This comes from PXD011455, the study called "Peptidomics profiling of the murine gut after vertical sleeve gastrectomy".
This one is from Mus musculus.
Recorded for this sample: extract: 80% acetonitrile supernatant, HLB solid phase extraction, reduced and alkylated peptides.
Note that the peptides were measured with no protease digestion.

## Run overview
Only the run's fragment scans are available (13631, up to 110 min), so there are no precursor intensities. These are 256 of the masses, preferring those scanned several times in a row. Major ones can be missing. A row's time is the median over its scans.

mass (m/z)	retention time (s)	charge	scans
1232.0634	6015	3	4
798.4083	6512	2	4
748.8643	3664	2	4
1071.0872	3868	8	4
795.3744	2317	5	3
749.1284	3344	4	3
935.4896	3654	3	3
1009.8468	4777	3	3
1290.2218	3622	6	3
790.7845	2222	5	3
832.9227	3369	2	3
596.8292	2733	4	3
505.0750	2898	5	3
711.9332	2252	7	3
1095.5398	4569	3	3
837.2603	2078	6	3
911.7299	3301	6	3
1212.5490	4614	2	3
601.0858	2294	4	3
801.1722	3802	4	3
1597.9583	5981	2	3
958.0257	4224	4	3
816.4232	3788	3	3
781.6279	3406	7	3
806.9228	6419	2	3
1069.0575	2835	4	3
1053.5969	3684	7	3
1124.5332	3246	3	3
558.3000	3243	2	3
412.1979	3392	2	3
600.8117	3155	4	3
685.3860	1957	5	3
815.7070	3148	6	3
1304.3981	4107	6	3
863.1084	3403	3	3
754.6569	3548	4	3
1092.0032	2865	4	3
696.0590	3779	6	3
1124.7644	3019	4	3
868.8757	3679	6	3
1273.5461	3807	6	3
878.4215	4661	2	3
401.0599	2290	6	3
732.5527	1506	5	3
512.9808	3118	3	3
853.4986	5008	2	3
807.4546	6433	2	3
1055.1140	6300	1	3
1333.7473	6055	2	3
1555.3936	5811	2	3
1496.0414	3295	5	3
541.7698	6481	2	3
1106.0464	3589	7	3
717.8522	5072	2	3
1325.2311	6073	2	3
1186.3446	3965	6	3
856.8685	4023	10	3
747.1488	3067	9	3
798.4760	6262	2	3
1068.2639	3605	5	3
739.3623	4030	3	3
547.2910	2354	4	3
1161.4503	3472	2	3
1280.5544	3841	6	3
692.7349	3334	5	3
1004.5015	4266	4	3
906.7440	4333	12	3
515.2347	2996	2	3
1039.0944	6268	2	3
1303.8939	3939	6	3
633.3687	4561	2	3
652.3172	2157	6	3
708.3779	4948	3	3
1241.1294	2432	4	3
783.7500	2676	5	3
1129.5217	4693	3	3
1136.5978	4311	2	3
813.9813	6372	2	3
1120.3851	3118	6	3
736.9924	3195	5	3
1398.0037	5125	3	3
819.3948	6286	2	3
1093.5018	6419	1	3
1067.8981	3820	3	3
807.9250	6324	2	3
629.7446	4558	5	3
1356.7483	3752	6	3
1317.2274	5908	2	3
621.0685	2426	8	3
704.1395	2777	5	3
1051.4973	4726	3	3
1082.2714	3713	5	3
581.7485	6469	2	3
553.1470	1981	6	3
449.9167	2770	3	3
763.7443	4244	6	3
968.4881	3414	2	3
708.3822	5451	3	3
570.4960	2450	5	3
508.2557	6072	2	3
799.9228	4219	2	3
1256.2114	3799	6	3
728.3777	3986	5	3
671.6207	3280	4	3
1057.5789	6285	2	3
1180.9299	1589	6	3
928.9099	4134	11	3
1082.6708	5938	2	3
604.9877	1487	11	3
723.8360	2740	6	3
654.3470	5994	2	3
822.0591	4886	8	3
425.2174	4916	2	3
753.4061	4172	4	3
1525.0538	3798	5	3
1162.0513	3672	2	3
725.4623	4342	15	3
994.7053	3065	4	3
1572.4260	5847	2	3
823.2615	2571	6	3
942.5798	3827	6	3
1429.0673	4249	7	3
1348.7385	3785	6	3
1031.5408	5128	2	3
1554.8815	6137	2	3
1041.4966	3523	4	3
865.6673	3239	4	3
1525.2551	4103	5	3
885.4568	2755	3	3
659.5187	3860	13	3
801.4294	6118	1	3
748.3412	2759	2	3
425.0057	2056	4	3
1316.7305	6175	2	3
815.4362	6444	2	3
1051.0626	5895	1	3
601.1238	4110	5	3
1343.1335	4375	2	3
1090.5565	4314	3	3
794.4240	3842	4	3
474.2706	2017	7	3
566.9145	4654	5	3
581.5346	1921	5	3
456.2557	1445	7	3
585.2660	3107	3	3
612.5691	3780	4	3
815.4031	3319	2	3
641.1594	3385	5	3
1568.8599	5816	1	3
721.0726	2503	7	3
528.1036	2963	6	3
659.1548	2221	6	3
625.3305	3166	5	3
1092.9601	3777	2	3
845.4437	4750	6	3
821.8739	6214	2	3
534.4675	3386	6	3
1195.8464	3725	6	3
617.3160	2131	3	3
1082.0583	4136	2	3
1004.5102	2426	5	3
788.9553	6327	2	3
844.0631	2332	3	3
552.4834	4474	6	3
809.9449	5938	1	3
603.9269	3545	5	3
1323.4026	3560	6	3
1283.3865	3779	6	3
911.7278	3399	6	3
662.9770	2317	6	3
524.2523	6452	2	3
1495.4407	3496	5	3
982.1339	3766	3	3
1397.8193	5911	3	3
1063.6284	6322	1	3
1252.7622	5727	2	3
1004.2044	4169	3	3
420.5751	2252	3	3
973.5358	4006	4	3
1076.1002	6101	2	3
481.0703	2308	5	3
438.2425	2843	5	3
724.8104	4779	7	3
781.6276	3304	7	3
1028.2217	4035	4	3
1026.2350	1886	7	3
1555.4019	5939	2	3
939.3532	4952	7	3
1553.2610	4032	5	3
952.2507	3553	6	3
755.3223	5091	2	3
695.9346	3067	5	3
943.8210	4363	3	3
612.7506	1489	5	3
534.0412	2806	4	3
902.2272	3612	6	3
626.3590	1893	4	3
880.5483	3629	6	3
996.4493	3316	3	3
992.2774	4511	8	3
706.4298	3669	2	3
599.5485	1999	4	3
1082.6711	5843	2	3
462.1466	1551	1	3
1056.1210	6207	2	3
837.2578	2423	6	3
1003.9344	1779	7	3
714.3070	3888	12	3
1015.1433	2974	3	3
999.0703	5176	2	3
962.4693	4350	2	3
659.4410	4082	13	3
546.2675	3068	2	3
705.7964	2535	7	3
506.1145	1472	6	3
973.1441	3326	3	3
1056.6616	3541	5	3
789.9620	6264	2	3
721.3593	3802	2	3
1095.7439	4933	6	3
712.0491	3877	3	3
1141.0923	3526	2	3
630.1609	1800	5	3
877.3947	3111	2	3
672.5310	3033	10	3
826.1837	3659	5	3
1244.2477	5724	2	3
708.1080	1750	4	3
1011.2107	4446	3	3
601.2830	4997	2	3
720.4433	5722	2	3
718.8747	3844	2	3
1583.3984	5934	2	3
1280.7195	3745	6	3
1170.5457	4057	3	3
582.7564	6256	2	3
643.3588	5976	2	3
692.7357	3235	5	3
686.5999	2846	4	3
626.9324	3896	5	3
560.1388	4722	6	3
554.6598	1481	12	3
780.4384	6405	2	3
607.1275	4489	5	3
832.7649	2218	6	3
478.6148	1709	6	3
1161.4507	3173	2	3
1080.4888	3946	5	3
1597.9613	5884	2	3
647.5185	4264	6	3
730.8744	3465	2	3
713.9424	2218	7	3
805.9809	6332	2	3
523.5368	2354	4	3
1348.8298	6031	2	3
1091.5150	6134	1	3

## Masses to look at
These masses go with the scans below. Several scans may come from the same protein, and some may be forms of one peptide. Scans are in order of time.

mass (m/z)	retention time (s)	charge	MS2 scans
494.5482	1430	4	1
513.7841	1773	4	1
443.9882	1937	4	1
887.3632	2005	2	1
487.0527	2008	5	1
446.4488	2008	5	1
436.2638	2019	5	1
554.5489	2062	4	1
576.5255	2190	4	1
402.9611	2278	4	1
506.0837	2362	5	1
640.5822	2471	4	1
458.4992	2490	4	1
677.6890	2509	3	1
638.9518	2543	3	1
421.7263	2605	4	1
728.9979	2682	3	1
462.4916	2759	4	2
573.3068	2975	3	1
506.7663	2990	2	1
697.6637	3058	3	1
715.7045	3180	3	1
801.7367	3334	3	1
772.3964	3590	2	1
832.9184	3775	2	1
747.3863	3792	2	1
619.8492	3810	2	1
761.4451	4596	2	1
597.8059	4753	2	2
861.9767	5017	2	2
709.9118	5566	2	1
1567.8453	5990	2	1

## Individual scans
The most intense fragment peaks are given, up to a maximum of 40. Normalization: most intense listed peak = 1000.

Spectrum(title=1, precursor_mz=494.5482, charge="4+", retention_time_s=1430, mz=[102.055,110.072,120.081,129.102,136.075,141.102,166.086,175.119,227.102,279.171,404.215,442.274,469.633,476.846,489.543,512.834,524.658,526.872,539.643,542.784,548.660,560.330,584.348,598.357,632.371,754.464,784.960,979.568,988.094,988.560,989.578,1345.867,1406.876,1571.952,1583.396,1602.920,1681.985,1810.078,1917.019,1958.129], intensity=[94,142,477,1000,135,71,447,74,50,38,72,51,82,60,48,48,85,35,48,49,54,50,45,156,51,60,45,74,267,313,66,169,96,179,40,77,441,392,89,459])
Suggested sequence: KSSTPEEVKKRKKAVLF, highly likely
From: Cofilin-1 (Cfl1, P18760)
Fragment ions: 102.055 imm E | 120.081 imm F | 166.086 y1 | 279.171 y2 | 404.215 b4 | 524.658 y13³⁺ | 988.094 p²⁺ | 1345.867 y11 | 1571.952 y13 | 1810.078 b16

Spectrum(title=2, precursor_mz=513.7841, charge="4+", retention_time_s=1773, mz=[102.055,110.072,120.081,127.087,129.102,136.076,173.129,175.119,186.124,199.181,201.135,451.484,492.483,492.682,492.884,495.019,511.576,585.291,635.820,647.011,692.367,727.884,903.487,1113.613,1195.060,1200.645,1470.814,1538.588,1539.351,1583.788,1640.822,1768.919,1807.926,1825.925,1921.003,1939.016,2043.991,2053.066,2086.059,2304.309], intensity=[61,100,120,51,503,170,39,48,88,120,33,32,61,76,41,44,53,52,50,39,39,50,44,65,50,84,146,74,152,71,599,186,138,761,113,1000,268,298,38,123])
Suggested sequence: ILGKGEALTHEQKERLTE, almost certain
From: Odorant-binding protein 1b (Obp1b, A2AEP0)
Fragment ions: 102.055 imm E | 110.072 imm H | 186.124 int(GK) | 199.181 a2 | 585.291 y9²⁺ | 635.820 y10²⁺ | 647.011 y17³⁺ | 692.367 y11²⁺ | 727.884 y12²⁺ | 903.487 y7 | 1583.788 y13 | 1640.822 y14 | 1768.919 y15 | 1807.926 y16-H2O | 1825.925 y16 | 1921.003 y17-H2O | 1939.016 y17

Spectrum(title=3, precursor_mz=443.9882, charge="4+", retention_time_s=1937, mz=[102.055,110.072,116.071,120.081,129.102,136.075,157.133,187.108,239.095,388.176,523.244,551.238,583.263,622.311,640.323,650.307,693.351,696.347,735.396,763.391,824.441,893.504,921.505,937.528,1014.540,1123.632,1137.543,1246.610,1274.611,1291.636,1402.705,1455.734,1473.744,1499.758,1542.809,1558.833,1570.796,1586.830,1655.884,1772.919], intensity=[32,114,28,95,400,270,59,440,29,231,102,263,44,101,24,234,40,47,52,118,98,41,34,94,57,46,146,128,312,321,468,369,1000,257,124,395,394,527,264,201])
Suggested sequence: RAC(cam)YVIKMDHKAIPA, almost certain
From: Gastrokine-2 (Gkn2, Q9CQS6)
Fragment ions: 110.072 imm H | 136.075 imm Y | 187.108 y2 | 388.176 b3 | 523.244 a4 | 551.238 b4 | 622.311 a5 | 650.307 b5 | 735.396 a6 | 763.391 b6 | 1123.632 y10 | 1137.543 b9 | 1246.610 a10 | 1274.611 b10 | 1402.705 b11 | 1455.734 b12-H2O | 1473.744 b12 | 1558.833 a13 | 1586.830 b13 | 1772.919 p

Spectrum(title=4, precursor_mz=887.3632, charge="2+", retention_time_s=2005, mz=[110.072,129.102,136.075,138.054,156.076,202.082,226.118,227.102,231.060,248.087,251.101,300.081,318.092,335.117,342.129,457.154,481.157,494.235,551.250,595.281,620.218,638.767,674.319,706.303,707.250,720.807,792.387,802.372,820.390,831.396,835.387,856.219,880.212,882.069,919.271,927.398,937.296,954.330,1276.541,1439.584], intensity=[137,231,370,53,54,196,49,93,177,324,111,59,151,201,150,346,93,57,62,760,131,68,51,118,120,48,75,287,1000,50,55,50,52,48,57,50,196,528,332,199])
Suggested sequence: LNEHTPQPEDDYSND, highly likely
From: Kallikrein-1 (Klk1, P15947) (or a close relative)
Fragment ions: 110.072 imm H | 136.075 imm Y | 202.082 int(SN) | 226.118 int(PQ) | 227.102 int(PE) | 231.060 y2-NH3 | 248.087 y2 | 251.101 int(YS) | 318.092 y3-NH3 | 335.117 y3 | 342.129 int(PED) | 457.154 int(PEDD) | 481.157 y4-NH3 | 494.235 b4 | 595.281 b5 | 620.218 int(PEDDY) | 638.767 b11²⁺ | 674.319 b6-H2O | 707.250 int(PEDDYS) | 802.372 b7-H2O | 820.390 b7 | 937.296 y8-NH3 | 954.330 y8 | 1276.541 b11 | 1439.584 b12

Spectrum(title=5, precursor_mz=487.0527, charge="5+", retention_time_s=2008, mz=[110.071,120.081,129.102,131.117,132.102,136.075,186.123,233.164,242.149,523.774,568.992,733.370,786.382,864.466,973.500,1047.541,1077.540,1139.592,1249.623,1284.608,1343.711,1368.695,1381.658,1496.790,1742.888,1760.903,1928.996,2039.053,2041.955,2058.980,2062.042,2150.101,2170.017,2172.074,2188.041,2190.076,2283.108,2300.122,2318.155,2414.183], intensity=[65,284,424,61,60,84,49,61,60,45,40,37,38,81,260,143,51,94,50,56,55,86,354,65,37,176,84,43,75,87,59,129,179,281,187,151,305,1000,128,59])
Suggested sequence: LQEDGKTYKTQFQGNNRYKL, almost certain
From: Odorant-binding protein 1a (Obp1a, Q9D3H2)
Fragment ions: 120.081 imm F | 132.102 y1 | 136.075 imm Y | 186.123 int(GK) | 242.149 b2 | 864.466 y7 | 1139.592 y9 | 1368.695 y11 | 1496.790 y12 | 1742.888 y14-H2O | 1760.903 y14 | 1928.996 y16-NH3 | 2190.076 y18 | 2283.108 b19-NH3 | 2300.122 b19 | 2318.155 y19

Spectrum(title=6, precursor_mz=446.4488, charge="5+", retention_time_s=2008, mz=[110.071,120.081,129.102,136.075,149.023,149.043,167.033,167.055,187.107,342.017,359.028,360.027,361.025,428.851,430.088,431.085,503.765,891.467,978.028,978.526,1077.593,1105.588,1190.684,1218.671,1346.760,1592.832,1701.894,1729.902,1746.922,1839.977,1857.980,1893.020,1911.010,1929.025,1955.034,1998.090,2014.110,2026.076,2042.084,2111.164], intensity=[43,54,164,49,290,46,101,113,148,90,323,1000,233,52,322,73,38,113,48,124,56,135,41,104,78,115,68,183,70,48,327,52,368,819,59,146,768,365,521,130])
Relative to scan 3, the neutral mass is about 455.28 Da heavier. Shared peaks include that scan's y2. Shifted by that mass: scan 3's b5 to 1105.588 (b9 here), b6 to 1218.671 (b10 here), b9 to 1592.832 (b13 here), b10 to 1729.902 (b14 here), b11 to 1857.980 (b15 here).
Suggested sequence: VLSRRAC(cam)YVIKMDHKAIPA, almost certain
From: Gastrokine-2 (Gkn2, Q9CQS6)
Fragment ions: 110.071 imm H | 136.075 imm Y | 187.107 y2 | 503.765 b8²⁺ | 1077.593 a9 | 1105.588 b9 | 1190.684 a10 | 1218.671 b10 | 1346.760 b11 | 1592.832 b13 | 1701.894 a14 | 1729.902 b14 | 1839.977 b15-H2O | 1857.980 b15 | 1911.010 b16-H2O | 1929.025 b16 | 2014.110 a17 | 2042.084 b17

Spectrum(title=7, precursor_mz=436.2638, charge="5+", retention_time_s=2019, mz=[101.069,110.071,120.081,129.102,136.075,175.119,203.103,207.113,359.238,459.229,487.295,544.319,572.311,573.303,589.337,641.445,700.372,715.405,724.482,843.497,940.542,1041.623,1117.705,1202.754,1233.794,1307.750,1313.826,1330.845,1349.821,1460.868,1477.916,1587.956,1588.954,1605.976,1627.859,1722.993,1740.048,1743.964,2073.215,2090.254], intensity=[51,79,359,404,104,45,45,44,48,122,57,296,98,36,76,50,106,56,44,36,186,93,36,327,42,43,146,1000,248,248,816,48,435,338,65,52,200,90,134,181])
Suggested sequence: SSRAGLQFPVGRVHRLLRK, highly likely
From: Histone H2A type 1-B (H2ac4, C0HKE1) (or a close relative)
Fragment ions: 101.069 imm Q | 110.071 imm H | 120.081 imm F | 129.102 y1-H2O | 459.229 b5 | 544.319 a6 | 572.311 b6 | 700.372 b7 | 1117.705 y9-NH3 | 1233.794 y10 | 1313.826 y11-NH3 | 1330.845 y11 | 1477.916 y12 | 1588.954 y13-NH3 | 1605.976 y13 | 1743.964 b16-H2O | 2073.215 y18-NH3 | 2090.254 y18

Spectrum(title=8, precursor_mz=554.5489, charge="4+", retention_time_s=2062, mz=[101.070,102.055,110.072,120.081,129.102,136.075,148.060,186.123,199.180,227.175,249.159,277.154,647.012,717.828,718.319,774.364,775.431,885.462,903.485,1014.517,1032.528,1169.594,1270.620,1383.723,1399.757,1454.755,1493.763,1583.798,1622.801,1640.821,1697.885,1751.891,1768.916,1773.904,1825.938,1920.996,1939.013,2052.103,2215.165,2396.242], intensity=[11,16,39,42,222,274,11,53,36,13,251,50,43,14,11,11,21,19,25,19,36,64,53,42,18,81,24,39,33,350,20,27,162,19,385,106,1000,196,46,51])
Against scan 2, this peptide measures about 163.06 Da heavier. The peaks in common include that scan's y7, y13, y14, y15, y16, y17 and y17³⁺.
Suggested sequence: YILGKGEALTHEQKERLTE, almost certain
From: Odorant-binding protein 1b (Obp1b, A2AEP0)
Fragment ions: 101.070 imm Q | 102.055 imm E | 110.072 imm H | 136.075 imm Y | 148.060 y1 | 186.123 int(GK) | 199.180 int(IL-CO) | 227.175 int(IL) | 249.159 a2 | 277.154 b2 | 647.012 y17³⁺ | 775.431 y6 | 903.485 y7 | 1014.517 y8-H2O | 1032.528 y8 | 1169.594 y9 | 1383.723 y11 | 1454.755 y12 | 1583.798 y13 | 1622.801 y14-H2O | 1640.821 y14 | 1697.885 b15 | 1751.891 y15-NH3 | 1768.916 y15 | 1825.938 y16 | 1920.996 y17-H2O | 1939.013 y17 | 2052.103 y18 | 2215.165 p

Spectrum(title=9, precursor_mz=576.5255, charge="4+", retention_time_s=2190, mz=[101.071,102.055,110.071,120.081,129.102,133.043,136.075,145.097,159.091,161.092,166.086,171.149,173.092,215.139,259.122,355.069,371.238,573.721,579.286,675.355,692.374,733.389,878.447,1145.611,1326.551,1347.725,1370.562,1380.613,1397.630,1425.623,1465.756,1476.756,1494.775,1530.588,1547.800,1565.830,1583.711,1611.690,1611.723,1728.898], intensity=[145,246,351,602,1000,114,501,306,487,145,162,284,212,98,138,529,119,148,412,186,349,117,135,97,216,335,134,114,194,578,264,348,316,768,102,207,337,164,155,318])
Suggested sequence: TAAHC(cam)HNDKYQVWLGKNNF, highly likely
From: Kallikrein-1 (Klk1, P15947) (or a close relative)
Fragment ions: 101.071 imm Q | 110.071 imm H | 120.081 imm F | 133.043 imm C(cam) | 136.075 imm Y | 145.097 a2 | 159.091 imm W | 166.086 y1 | 173.092 b2 | 579.286 y5 | 675.355 y6-NH3 | 692.374 y6 | 878.447 y7 | 1326.551 b11 | 1397.630 a12 | 1425.623 b12 | 1583.711 a13 | 1611.723 b13

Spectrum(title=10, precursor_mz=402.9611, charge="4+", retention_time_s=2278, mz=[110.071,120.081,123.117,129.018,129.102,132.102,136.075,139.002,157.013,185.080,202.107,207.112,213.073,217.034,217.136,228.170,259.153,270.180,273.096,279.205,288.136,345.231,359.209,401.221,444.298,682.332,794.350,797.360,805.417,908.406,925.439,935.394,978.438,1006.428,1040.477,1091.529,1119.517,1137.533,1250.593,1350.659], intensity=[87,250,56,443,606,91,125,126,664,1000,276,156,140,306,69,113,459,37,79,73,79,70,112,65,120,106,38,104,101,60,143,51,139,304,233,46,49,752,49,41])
Suggested sequence: VKMLPDKDC(cam)RYAL, almost certain
From: Cofilin-1 (Cfl1, P18760)
Fragment ions: 132.102 y1 | 136.075 imm Y | 228.170 b2 | 359.209 b3 | 682.332 y5 | 797.360 y6 | 1040.477 y8 | 1119.517 y9-H2O | 1137.533 y9

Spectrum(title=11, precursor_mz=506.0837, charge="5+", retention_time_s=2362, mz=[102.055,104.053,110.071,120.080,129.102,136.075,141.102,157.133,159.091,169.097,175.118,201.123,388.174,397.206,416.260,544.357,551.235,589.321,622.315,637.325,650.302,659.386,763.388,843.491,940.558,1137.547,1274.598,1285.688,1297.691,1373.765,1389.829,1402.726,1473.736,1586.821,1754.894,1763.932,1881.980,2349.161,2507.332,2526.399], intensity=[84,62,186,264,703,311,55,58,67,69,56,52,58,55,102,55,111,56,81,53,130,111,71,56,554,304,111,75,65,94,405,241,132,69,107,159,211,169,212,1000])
Relative to scan 3, this peptide measures about 753.46 Da heavier. Shared peaks include scan 3's b4, b5, b6, b9, b10, b11, b12 and b13. Shifted by that mass: that scan's y2 to 940.558 (y8 here).
Suggested sequence: RAC(cam)YVIKMDHKAIPALDKLQR, almost certain
From: Gastrokine-2 (Gkn2, Q9CQS6)
Fragment ions: 104.053 imm M | 110.071 imm H | 136.075 imm Y | 141.102 int(PA-CO) | 169.097 int(PA) | 175.118 y1 | 388.174 b3 | 397.206 int(PALD) | 416.260 y3 | 544.357 y4 | 551.235 b4 | 650.302 b5 | 659.386 y5 | 763.388 b6 | 843.491 y7 | 940.558 y8 | 1137.547 b9 | 1274.598 b10 | 1389.829 y12 | 1402.726 b11 | 1473.736 b12 | 1586.821 b13 | 1754.894 b15

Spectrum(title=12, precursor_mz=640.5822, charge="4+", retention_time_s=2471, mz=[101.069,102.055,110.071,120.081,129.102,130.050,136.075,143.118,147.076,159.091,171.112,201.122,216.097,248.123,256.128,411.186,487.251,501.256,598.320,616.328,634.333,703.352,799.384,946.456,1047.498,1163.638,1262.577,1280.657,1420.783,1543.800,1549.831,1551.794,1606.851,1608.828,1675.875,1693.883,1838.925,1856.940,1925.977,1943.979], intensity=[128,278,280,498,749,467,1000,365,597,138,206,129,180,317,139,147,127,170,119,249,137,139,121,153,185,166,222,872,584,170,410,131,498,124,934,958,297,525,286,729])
Suggested sequence: VARLSKEEHITGVEGSYSPSALTQ, highly likely
From: Demilune cell and parotid protein 3 (Dcpp3, L7N259)
Fragment ions: 101.069 imm Q | 102.055 imm E | 110.071 imm H | 130.050 y1-NH3 | 136.075 imm Y | 143.118 a2 | 147.076 y1 | 171.112 b2 | 201.122 int(LS) | 248.123 y2 | 256.128 int(PSA) | 598.320 y6-H2O | 616.328 y6 | 703.352 y7 | 1163.638 b10 | 1420.783 b13 | 1549.831 b14 | 1606.851 b15 | 1675.875 b16-H2O | 1693.883 b16 | 1838.925 b17-H2O | 1856.940 b17 | 1925.977 b18-H2O | 1943.979 b18

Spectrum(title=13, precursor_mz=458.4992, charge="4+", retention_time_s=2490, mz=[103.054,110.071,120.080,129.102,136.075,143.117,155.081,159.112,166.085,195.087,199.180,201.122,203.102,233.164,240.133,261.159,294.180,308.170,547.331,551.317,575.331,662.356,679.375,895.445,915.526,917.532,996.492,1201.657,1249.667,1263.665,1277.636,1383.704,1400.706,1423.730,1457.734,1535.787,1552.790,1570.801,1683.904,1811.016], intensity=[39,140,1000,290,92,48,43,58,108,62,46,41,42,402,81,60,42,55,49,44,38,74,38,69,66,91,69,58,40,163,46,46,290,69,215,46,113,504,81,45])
Suggested sequence: FILGHGPLTSEQKEKF, almost certain
From: Odorant-binding protein 1a (Obp1a, Q9D3H2)
Fragment ions: 110.071 imm H | 120.080 imm F | 155.081 int(GP) | 166.085 y1 | 195.087 int(GH) | 233.164 a2 | 261.159 b2 | 294.180 y2 | 308.170 int(LGH) | 551.317 y4 | 662.356 y5-NH3 | 679.375 y5 | 895.445 y7 | 996.492 y8 | 1263.665 y11 | 1400.706 y12 | 1457.734 y13 | 1552.790 y14-H2O | 1570.801 y14 | 1683.904 y15

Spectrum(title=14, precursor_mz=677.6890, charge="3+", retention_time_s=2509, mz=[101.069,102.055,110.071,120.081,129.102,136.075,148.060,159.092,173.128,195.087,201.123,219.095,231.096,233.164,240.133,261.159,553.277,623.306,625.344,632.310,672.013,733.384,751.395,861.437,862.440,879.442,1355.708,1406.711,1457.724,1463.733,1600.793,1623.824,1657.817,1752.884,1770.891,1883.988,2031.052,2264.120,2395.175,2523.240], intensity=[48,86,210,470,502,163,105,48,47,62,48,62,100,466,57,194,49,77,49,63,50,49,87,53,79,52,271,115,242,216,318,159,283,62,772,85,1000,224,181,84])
Against scan 13, the neutral mass is about 200.08 Da heavier. Shared peaks include scan 13's b2. Shifted by that mass: scan 13's y4 to 751.395 (y6 here), y11 to 1463.733 (y13 here), y12 to 1600.793 (y14 here), y13 to 1657.817 (y15 here), y14 to 1770.891 (y16 here).
Suggested sequence: FILGHGPLTSEQKEKFAE, almost certain
From: Odorant-binding protein 1a (Obp1a, Q9D3H2)
Fragment ions: 102.055 imm E | 110.071 imm H | 120.081 imm F | 148.060 y1 | 195.087 int(GH) | 219.095 y2 | 233.164 a2 | 261.159 b2 | 553.277 y15³⁺ | 623.306 y5 | 625.344 b6 | 672.013 p-NH3³⁺ | 733.384 y6-H2O | 751.395 y6 | 861.437 y7-H2O | 1406.711 y12 | 1463.733 y13 | 1600.793 y14 | 1657.817 y15 | 1752.884 y16-H2O | 1770.891 y16 | 1883.988 b17 | 2031.052 p

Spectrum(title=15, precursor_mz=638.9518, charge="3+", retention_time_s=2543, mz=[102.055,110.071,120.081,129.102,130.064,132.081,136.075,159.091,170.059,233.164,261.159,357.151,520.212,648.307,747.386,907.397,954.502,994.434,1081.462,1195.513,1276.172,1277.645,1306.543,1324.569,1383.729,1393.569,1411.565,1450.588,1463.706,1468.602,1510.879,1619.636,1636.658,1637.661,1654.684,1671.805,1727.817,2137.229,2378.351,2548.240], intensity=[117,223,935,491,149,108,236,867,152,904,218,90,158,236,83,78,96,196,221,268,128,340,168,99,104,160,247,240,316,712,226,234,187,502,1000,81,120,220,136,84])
Suggested sequence: FLWGSENSSC(cam)VKYGHSG, almost certain
From: Demilune cell and parotid protein 3 (Dcpp3, L7N259)
Fragment ions: 102.055 imm E | 110.071 imm H | 120.081 imm F | 136.075 imm Y | 159.091 imm W | 233.164 a2 | 261.159 b2 | 357.151 y4 | 520.212 y5 | 648.307 y6 | 747.386 y7 | 907.397 y8 | 994.434 y9 | 1081.462 y10 | 1195.513 y11 | 1306.543 y12-H2O | 1324.569 y12 | 1393.569 y13-H2O | 1411.565 y13 | 1450.588 y14-H2O | 1468.602 y14 | 1636.658 y15-H2O | 1637.661 y15-NH3 | 1654.684 y15

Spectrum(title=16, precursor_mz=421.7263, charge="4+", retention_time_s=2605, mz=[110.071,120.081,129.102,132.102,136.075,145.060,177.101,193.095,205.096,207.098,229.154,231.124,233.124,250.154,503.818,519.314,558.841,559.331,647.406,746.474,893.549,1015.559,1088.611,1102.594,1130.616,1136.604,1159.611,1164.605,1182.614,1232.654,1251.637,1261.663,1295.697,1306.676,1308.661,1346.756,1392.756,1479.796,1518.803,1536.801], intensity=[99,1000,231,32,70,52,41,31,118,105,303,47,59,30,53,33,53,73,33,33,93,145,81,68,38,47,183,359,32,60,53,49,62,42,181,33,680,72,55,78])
Suggested sequence: FGSPIRQLC(cam)KHMPL, almost certain
From: Gastrokine-2 (Gkn2, Q9CQS6)
Fragment ions: 110.071 imm H | 120.081 imm F | 132.102 y1 | 145.060 int(GS) | 177.101 a2 | 205.096 b2 | 229.154 y2 | 1182.614 y9 | 1295.697 y10 | 1306.676 b11-H2O | 1392.756 y11 | 1479.796 y12 | 1518.803 y13-H2O | 1536.801 y13

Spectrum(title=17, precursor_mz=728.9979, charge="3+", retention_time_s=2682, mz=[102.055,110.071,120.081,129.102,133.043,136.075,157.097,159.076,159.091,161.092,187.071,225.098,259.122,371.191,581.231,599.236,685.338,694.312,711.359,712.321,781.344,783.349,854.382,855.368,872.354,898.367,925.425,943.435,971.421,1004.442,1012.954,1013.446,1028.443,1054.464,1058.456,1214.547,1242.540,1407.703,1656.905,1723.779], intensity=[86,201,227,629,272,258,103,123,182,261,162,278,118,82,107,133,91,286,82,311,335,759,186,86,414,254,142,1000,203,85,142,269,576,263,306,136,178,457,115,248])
Suggested sequence: SHTEGSLC(cam)VGVDPNRNWDAA, almost certain
From: Carboxypeptidase A1 (Cpa1, Q7TPZ8)
Fragment ions: 102.055 imm E | 110.071 imm H | 129.102 int(VG-CO) | 133.043 imm C(cam) | 157.097 int(VG) | 159.076 int(EG-CO) | 159.091 imm W | 161.092 y2 | 187.071 int(EG) | 225.098 b2 | 371.191 int(VGVD) | 581.231 b6-H2O | 599.236 b6 | 694.312 b7-H2O | 712.321 b7 | 783.349 int(PNRNWD) | 872.354 b8 | 925.425 y8-H2O | 943.435 y8 | 971.421 b9 | 1004.442 b18-NH3²⁺ | 1012.954 b18²⁺ | 1028.443 b10 | 1058.456 y9 | 1214.547 y11 | 1242.540 b12 | 1723.779 b16

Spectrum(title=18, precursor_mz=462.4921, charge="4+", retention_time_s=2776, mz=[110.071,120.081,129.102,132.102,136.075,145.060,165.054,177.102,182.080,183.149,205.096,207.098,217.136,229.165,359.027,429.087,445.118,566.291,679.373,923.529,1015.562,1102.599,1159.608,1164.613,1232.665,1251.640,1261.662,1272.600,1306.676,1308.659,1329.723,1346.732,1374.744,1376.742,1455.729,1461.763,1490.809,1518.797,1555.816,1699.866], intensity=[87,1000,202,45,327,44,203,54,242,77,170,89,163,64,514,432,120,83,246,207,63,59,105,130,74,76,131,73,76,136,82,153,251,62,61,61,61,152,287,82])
Against scan 16, this peptide measures about 163.06 Da heavier. Shared peaks include that scan's b2. Moved by the same mass: scan 16's y11 to 1555.816 (y12 here), y13 to 1699.866 (y14 here).
Suggested sequence: FGSPIRQLC(cam)KHMPLY, highly likely
From: Gastrokine-2 (Gkn2, Q9CQS6)
Fragment ions: 110.071 imm H | 120.081 imm F | 136.075 imm Y | 177.102 a2 | 182.080 y1 | 205.096 b2 | 1306.676 b11-H2O | 1455.729 b12 | 1555.816 y12 | 1699.866 y14

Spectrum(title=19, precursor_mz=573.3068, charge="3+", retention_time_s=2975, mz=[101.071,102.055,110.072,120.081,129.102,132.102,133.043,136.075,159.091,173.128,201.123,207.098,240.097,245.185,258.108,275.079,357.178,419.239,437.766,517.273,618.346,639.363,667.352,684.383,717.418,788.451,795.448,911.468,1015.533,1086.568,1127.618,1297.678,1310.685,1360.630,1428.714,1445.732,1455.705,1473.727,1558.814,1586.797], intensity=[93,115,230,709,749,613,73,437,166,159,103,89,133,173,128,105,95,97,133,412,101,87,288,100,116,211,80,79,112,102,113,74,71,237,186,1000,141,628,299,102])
Suggested sequence: VYRFTKYQC(cam)GGILL, almost certain
From: Kallikrein-1 (Klk1, P15947)
Fragment ions: 101.071 imm Q | 120.081 imm F | 132.102 y1 | 133.043 imm C(cam) | 136.075 imm Y | 245.185 y2 | 275.079 int(C(cam)GG) | 419.239 b3 | 639.363 a5 | 667.352 b5 | 795.448 b6 | 1086.568 b8 | 1360.630 b11 | 1445.732 a12 | 1455.705 b12-H2O | 1473.727 b12 | 1558.814 a13 | 1586.797 b13

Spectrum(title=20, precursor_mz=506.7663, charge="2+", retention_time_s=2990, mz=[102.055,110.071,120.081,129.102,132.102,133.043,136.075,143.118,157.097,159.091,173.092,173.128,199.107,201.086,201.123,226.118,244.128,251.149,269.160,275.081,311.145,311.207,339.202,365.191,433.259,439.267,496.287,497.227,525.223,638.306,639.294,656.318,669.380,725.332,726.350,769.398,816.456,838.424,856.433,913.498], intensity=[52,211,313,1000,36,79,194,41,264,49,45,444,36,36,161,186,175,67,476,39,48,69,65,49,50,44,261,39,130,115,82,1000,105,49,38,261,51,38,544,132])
Suggested sequence: GVSIC(cam)GGIHL, almost certain
From: Gastrokine-2 (Gkn2, Q9CQS6)
Fragment ions: 110.071 imm H | 129.102 a2 | 132.102 y1 | 133.043 imm C(cam) | 157.097 b2 | 173.128 int(SI-CO) | 201.123 int(SI) | 226.118 b3-H2O | 244.128 b3 | 251.149 y2-H2O | 269.160 y2 | 275.081 int(C(cam)GG) | 339.202 b4-H2O | 365.191 int(GGIH) | 439.267 y4 | 496.287 y5 | 656.318 y6 | 769.398 y7 | 838.424 y8-H2O | 856.433 y8

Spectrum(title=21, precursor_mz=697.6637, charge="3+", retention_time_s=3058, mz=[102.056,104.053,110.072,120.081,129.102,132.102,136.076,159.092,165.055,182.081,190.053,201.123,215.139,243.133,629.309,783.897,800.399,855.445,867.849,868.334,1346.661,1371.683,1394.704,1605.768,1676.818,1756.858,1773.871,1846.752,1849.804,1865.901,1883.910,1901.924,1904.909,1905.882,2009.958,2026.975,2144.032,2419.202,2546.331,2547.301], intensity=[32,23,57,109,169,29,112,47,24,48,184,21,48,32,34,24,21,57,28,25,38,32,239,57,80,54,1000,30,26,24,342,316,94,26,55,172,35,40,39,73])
Suggested sequence: (ac)-M(ox)QPASAKWYDRRDYVF, highly likely
From: Prostaglandin E synthase 3 (Ptges3, Q9R0Q7)
Fragment ions: 104.053 imm M | 120.081 imm F | 136.076 imm Y | 159.092 imm W | 190.053 b1 | 855.445 y6 | 1605.768 y12 | 1676.818 y13 | 1756.858 y14-NH3 | 1773.871 y14 | 1883.910 y15-H2O | 1901.924 y15

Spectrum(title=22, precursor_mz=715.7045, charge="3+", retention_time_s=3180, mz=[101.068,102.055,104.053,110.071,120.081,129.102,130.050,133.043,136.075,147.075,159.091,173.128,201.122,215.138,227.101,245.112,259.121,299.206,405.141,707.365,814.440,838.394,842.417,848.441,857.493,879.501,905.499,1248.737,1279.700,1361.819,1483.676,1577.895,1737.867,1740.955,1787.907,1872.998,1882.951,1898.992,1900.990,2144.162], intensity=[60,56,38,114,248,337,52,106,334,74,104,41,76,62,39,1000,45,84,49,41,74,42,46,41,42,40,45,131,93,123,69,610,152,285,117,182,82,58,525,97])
Suggested sequence: KGIPAGNIREVLITDYC(cam)PE, highly likely
From: Odorant-binding protein 1a (Obp1a, Q9D3H2)
Fragment ions: 102.055 imm E | 130.050 y1-H2O | 133.043 imm C(cam) | 136.075 imm Y | 215.138 int(IT) | 227.101 y2-H2O | 245.112 y2 | 299.206 b3 | 405.141 y3 | 1248.737 b12 | 1361.819 b13 | 1577.895 b15 | 1740.955 b16 | 1872.998 a17 | 1900.990 b17

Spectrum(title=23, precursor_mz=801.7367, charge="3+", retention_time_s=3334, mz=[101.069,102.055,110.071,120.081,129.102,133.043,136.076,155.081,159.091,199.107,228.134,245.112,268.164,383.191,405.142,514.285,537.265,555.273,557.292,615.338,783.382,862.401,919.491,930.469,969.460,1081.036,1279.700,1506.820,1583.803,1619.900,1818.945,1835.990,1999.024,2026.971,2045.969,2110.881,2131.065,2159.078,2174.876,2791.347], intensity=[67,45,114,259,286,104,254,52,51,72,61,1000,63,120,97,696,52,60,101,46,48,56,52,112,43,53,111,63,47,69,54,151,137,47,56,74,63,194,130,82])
Against scan 22, this peptide measures about 258.10 Da heavier. The peaks in common include that scan's y2 and y3. Shifted by that mass: that scan's b3 to 557.292 (b5 here), b12 to 1506.820 (b14 here), b13 to 1619.900 (b15 here), b15 to 1835.990 (b17 here), b16 to 1999.024 (b18 here).
Suggested sequence: EEKGIPAGNIREVLITDYC(cam)PE, highly likely
From: Odorant-binding protein 1a (Obp1a, Q9D3H2)
Fragment ions: 102.055 a1 | 133.043 imm C(cam) | 136.076 imm Y | 228.134 int(NI) | 245.112 y2 | 268.164 int(GIP) | 383.191 b8-NH3²⁺ | 405.142 y3 | 557.292 b5 | 1506.820 b14 | 1619.900 b15 | 1818.945 b17-NH3 | 1835.990 b17 | 1999.024 b18 | 2131.065 a19 | 2159.078 b19

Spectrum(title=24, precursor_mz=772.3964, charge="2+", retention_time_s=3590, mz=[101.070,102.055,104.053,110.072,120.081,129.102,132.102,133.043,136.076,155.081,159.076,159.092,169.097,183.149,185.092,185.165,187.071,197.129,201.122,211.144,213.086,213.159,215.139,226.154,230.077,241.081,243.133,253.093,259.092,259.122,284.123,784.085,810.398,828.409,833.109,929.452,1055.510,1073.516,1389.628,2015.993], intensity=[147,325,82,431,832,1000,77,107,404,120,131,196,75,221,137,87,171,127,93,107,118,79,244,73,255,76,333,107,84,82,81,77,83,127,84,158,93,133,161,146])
Suggested sequence: DNIDKIETSGPLEL, highly likely
From: Odorant-binding protein 1b (Obp1b, A2AEP0)
Fragment ions: 102.055 imm E | 132.102 y1 | 230.077 b2 | 243.133 y2-H2O | 810.398 b7-H2O | 828.409 b7 | 929.452 b8 | 1055.510 b10-H2O | 1073.516 b10

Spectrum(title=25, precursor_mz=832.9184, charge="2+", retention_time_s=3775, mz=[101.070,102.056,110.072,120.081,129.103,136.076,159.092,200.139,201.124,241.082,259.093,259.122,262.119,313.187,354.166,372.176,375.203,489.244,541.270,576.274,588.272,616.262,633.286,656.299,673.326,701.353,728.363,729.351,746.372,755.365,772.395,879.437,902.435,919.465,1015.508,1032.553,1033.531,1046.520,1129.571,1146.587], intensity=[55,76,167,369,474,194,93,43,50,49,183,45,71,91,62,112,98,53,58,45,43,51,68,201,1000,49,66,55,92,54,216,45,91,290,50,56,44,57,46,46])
Suggested sequence: EEIFNIFVPSKNGGN, almost certain
From: Gastrokine-2 (Gkn2, Q9CQS6)
Fragment ions: 102.056 a1 | 120.081 imm F | 241.082 b2-H2O | 259.093 b2 | 262.119 int(FN) | 313.187 int(PSK) | 354.166 b3-H2O | 372.176 b3 | 375.203 int(IFN) | 489.244 y5 | 541.270 int(PSKNGG) | 576.274 y6 | 616.262 b5-NH3 | 633.286 b5 | 656.299 y7-NH3 | 673.326 y7 | 701.353 b12-NH3²⁺ | 728.363 b6-H2O | 729.351 b6-NH3 | 746.372 b6 | 755.365 y8-NH3 | 772.395 y8 | 902.435 y9-NH3 | 919.465 y9 | 1032.553 y10 | 1129.571 y11-NH3 | 1146.587 y11

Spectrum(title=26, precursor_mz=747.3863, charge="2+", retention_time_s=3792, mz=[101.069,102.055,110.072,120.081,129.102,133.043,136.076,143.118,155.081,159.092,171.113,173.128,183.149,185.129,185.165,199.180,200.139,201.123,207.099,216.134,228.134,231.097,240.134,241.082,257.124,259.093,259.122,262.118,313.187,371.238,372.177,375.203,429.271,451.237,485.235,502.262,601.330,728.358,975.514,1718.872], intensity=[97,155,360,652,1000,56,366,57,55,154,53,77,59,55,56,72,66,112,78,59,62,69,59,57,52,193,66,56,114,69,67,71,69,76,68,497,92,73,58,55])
Compared with scan 25, this peptide measures about 171.06 Da lighter. Shared peaks include scan 25's b2 and b3. Shifted by that mass: scan 25's y7 to 502.262 (y5 here), y8 to 601.330 (y6 here).
Suggested sequence: EEIFNIFVPSKNG, highly likely
From: Gastrokine-2 (Gkn2, Q9CQS6)
Fragment ions: 102.055 a1 | 120.081 imm F | 231.097 a2 | 241.082 b2-H2O | 259.093 b2 | 313.187 int(PSK) | 372.177 b3 | 375.203 int(IFN) | 485.235 y5-NH3 | 502.262 y5 | 601.330 y6 | 728.358 b6-H2O

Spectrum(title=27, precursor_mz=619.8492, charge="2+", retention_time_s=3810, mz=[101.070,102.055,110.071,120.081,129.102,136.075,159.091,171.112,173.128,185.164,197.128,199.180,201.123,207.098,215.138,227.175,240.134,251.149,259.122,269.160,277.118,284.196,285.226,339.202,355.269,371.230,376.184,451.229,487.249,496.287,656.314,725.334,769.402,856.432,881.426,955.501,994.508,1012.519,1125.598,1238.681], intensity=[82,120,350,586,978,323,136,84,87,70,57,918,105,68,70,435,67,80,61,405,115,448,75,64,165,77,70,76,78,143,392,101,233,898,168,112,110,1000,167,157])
Compared with scan 20, this peptide measures about 226.17 Da heavier. Recurring here: that scan's y2, y5, y6, y7 and y8.
Suggested sequence: ILGVSIC(cam)GGIHL, almost certain
From: Gastrokine-2 (Gkn2, Q9CQS6)
Fragment ions: 110.071 imm H | 171.112 int(LG) | 173.128 int(SI-CO) | 199.180 a2 | 201.123 int(SI) | 227.175 b2 | 251.149 y2-H2O | 269.160 y2 | 284.196 b3 | 496.287 y5 | 656.314 y6 | 769.402 y7 | 856.432 y8 | 955.501 y9 | 994.508 y10-H2O | 1012.519 y10 | 1125.598 y11 | 1238.681 p

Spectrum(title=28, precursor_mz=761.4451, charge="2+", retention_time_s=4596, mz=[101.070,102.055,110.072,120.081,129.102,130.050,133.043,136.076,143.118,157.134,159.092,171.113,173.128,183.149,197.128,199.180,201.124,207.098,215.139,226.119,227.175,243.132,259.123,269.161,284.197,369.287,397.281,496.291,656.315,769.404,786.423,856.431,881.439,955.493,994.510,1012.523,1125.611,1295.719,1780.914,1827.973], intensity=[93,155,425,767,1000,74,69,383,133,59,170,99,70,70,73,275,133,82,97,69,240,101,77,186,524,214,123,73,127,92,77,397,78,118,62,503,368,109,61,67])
Against scan 27, this peptide measures about 283.19 Da heavier. Shared peaks include that scan's y2, y5, y6, y7, y8, y9, y10 and y11.
Suggested sequence: LLGILGVSIC(cam)GGIHL, almost certain
From: Gastrokine-2 (Gkn2, Q9CQS6)
Fragment ions: 110.072 imm H | 133.043 imm C(cam) | 143.118 int(LG-CO) | 171.113 int(LG) | 173.128 int(SI-CO) | 199.180 a2 | 201.124 int(SI) | 227.175 b2 | 269.161 y2 | 284.197 b3 | 369.287 a4 | 397.281 b4 | 496.291 y5 | 656.315 y6 | 769.404 y7 | 856.431 y8 | 955.493 y9 | 994.510 y10-H2O | 1012.523 y10 | 1125.611 y11 | 1295.719 y13

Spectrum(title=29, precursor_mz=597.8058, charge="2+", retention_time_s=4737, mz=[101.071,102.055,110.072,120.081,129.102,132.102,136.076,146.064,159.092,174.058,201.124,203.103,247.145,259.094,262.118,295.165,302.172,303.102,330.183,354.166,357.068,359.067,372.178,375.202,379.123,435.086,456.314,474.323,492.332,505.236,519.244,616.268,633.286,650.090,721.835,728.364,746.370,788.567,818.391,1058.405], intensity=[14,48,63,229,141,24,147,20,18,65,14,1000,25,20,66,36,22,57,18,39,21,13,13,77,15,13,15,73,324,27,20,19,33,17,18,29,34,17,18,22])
Against scan 26, the neutral mass is about 299.16 Da lighter. The peaks in common include that scan's b2 and b3. Shifted by that mass: that scan's y5 to 203.103 (y2 here), y6 to 302.172 (y3 here).
Suggested sequence: EEIFNIFVPS, almost certain
From: Gastrokine-2 (Gkn2, Q9CQS6)
Fragment ions: 102.055 a1 | 120.081 imm F | 203.103 y2 | 247.145 int(FV) | 259.094 b2 | 262.118 int(FN) | 302.172 y3 | 354.166 b3-H2O | 372.178 b3 | 375.202 int(IFN) | 519.244 b4 | 616.268 b5-NH3 | 633.286 b5 | 728.364 b6-H2O | 746.370 b6

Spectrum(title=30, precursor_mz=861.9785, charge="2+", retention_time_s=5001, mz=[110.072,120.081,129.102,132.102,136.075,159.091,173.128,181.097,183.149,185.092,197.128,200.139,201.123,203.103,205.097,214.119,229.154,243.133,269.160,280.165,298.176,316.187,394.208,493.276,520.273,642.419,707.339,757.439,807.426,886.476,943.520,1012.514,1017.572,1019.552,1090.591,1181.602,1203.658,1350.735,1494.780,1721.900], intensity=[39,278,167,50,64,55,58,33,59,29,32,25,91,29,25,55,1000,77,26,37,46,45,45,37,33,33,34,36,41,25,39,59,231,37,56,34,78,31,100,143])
Suggested sequence: SLITKVDWFLFGSPI, almost certain
From: Gastrokine-2 (Gkn2, Q9CQS6)
Fragment ions: 120.081 imm F | 132.102 y1 | 159.091 imm W | 173.128 a2 | 185.092 int(SP) | 201.123 b2 | 205.097 int(FG) | 229.154 y2 | 298.176 y3-H2O | 316.187 y3 | 520.273 y5 | 642.419 b6 | 757.439 b7 | 943.520 b8 | 1090.591 b9 | 1203.658 b10 | 1350.735 b11 | 1494.780 b13

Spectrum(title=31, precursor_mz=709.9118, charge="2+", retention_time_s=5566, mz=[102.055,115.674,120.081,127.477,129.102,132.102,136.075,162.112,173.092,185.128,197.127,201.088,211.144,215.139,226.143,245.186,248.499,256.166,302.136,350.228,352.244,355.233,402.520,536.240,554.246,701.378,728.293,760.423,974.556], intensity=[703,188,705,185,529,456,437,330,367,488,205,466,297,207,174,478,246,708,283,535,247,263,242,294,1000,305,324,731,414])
Suggested sequence: LAAVLEYLTAEIL, almost certain
From: Histone H2A type 1-B (H2ac4, C0HKE1) (or a close relative)
Fragment ions: 102.055 imm E | 132.102 y1 | 136.075 imm Y | 185.128 b2 | 245.186 y2 | 256.166 b3 | 302.136 int(TAE) | 355.233 b4 | 760.423 b7 | 974.556 b9

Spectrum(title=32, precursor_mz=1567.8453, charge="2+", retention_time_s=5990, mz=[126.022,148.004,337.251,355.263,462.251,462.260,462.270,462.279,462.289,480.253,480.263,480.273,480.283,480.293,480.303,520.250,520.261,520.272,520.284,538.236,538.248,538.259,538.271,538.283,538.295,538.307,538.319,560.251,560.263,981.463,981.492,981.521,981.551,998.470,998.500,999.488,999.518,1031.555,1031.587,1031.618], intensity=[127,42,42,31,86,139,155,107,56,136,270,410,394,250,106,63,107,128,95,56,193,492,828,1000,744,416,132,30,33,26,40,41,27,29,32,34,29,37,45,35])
Suggested sequence: no reliable match

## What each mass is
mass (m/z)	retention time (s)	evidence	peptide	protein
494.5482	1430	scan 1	KSSTPEEVKKRKKAVLF	Cfl1
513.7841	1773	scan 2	ILGKGEALTHEQKERLTE	Obp1b
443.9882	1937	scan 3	RAC(cam)YVIKMDHKAIPA	Gkn2
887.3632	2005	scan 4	LNEHTPQPEDDYSND	Klk1 (or a close relative)
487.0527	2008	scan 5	LQEDGKTYKTQFQGNNRYKL	Obp1a
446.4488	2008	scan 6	VLSRRAC(cam)YVIKMDHKAIPA	Gkn2
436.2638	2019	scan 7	SSRAGLQFPVGRVHRLLRK	H2ac4 (or a close relative)
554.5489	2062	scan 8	YILGKGEALTHEQKERLTE	Obp1b
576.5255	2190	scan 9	TAAHC(cam)HNDKYQVWLGKNNF	Klk1 (or a close relative)
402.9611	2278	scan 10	VKMLPDKDC(cam)RYAL	Cfl1
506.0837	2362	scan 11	RAC(cam)YVIKMDHKAIPALDKLQR	Gkn2
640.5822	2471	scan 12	VARLSKEEHITGVEGSYSPSALTQ	Dcpp3
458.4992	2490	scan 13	FILGHGPLTSEQKEKF	Obp1a
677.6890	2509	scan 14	FILGHGPLTSEQKEKFAE	Obp1a
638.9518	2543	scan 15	FLWGSENSSC(cam)VKYGHSG	Dcpp3
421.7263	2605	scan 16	FGSPIRQLC(cam)KHMPL	Gkn2
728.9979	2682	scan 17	SHTEGSLC(cam)VGVDPNRNWDAA	Cpa1
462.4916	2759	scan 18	FGSPIRQLC(cam)KHMPLY	Gkn2
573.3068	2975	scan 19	VYRFTKYQC(cam)GGILL	Klk1
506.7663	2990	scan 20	GVSIC(cam)GGIHL	Gkn2
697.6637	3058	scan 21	(ac)-M(ox)QPASAKWYDRRDYVF	Ptges3
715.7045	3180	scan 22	KGIPAGNIREVLITDYC(cam)PE	Obp1a
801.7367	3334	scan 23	EEKGIPAGNIREVLITDYC(cam)PE	Obp1a
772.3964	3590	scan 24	DNIDKIETSGPLEL	Obp1b
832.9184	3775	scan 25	EEIFNIFVPSKNGGN	Gkn2
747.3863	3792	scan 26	EEIFNIFVPSKNG	Gkn2
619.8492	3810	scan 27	ILGVSIC(cam)GGIHL	Gkn2
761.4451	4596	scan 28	LLGILGVSIC(cam)GGIHL	Gkn2
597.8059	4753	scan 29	EEIFNIFVPS	Gkn2
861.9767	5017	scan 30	SLITKVDWFLFGSPI	Gkn2
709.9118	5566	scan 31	LAAVLEYLTAEIL	H2ac4 (or a close relative)
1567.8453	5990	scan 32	unknown	-

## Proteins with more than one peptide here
- Scans 1 and 10: 2 peptides of Cofilin-1 (Cfl1, P18760). These scans cover residues 22-38 and 72-84 of its 166 residues.
- Scans 2, 8 and 24: 3 peptides of Odorant-binding protein 1b (Obp1b, A2AEP0). These scans cover residues 37-50 and 130-148 of its 171 residues.
- Scans 3, 6, 11, 16, 18, 20, 25, 26, 27, 28, 29 and 30: 12 peptides of Gastrokine-2 (Gkn2, Q9CQS6). These scans cover residues 21-35, 75-99, 125-149 and 170-184 of its 184 residues.
- Scans 4, 9 and 19: 3 peptides of Kallikrein-1 (Klk1, P15947). These scans cover residues 42-55, 62-80 and 106-120 of its 261 residues. 2 of the peptides could also come from a close relative.
- Scans 5, 13, 14, 22 and 23: 5 peptides of Odorant-binding protein 1a (Obp1a, Q9D3H2). These scans cover residues 78-97, 123-140 and 143-163 of its 163 residues.
- Scans 7 and 31: 2 peptides of Histone H2A type 1-B (H2ac4, C0HKE1). These scans cover residues 19-37 and 52-64 of its 130 residues. Each could also come from a close relative.
- Scans 12 and 15: 2 peptides of Demilune cell and parotid protein 3 (Dcpp3, L7N259). These scans cover residues 81-104 and 154-170 of its 170 residues.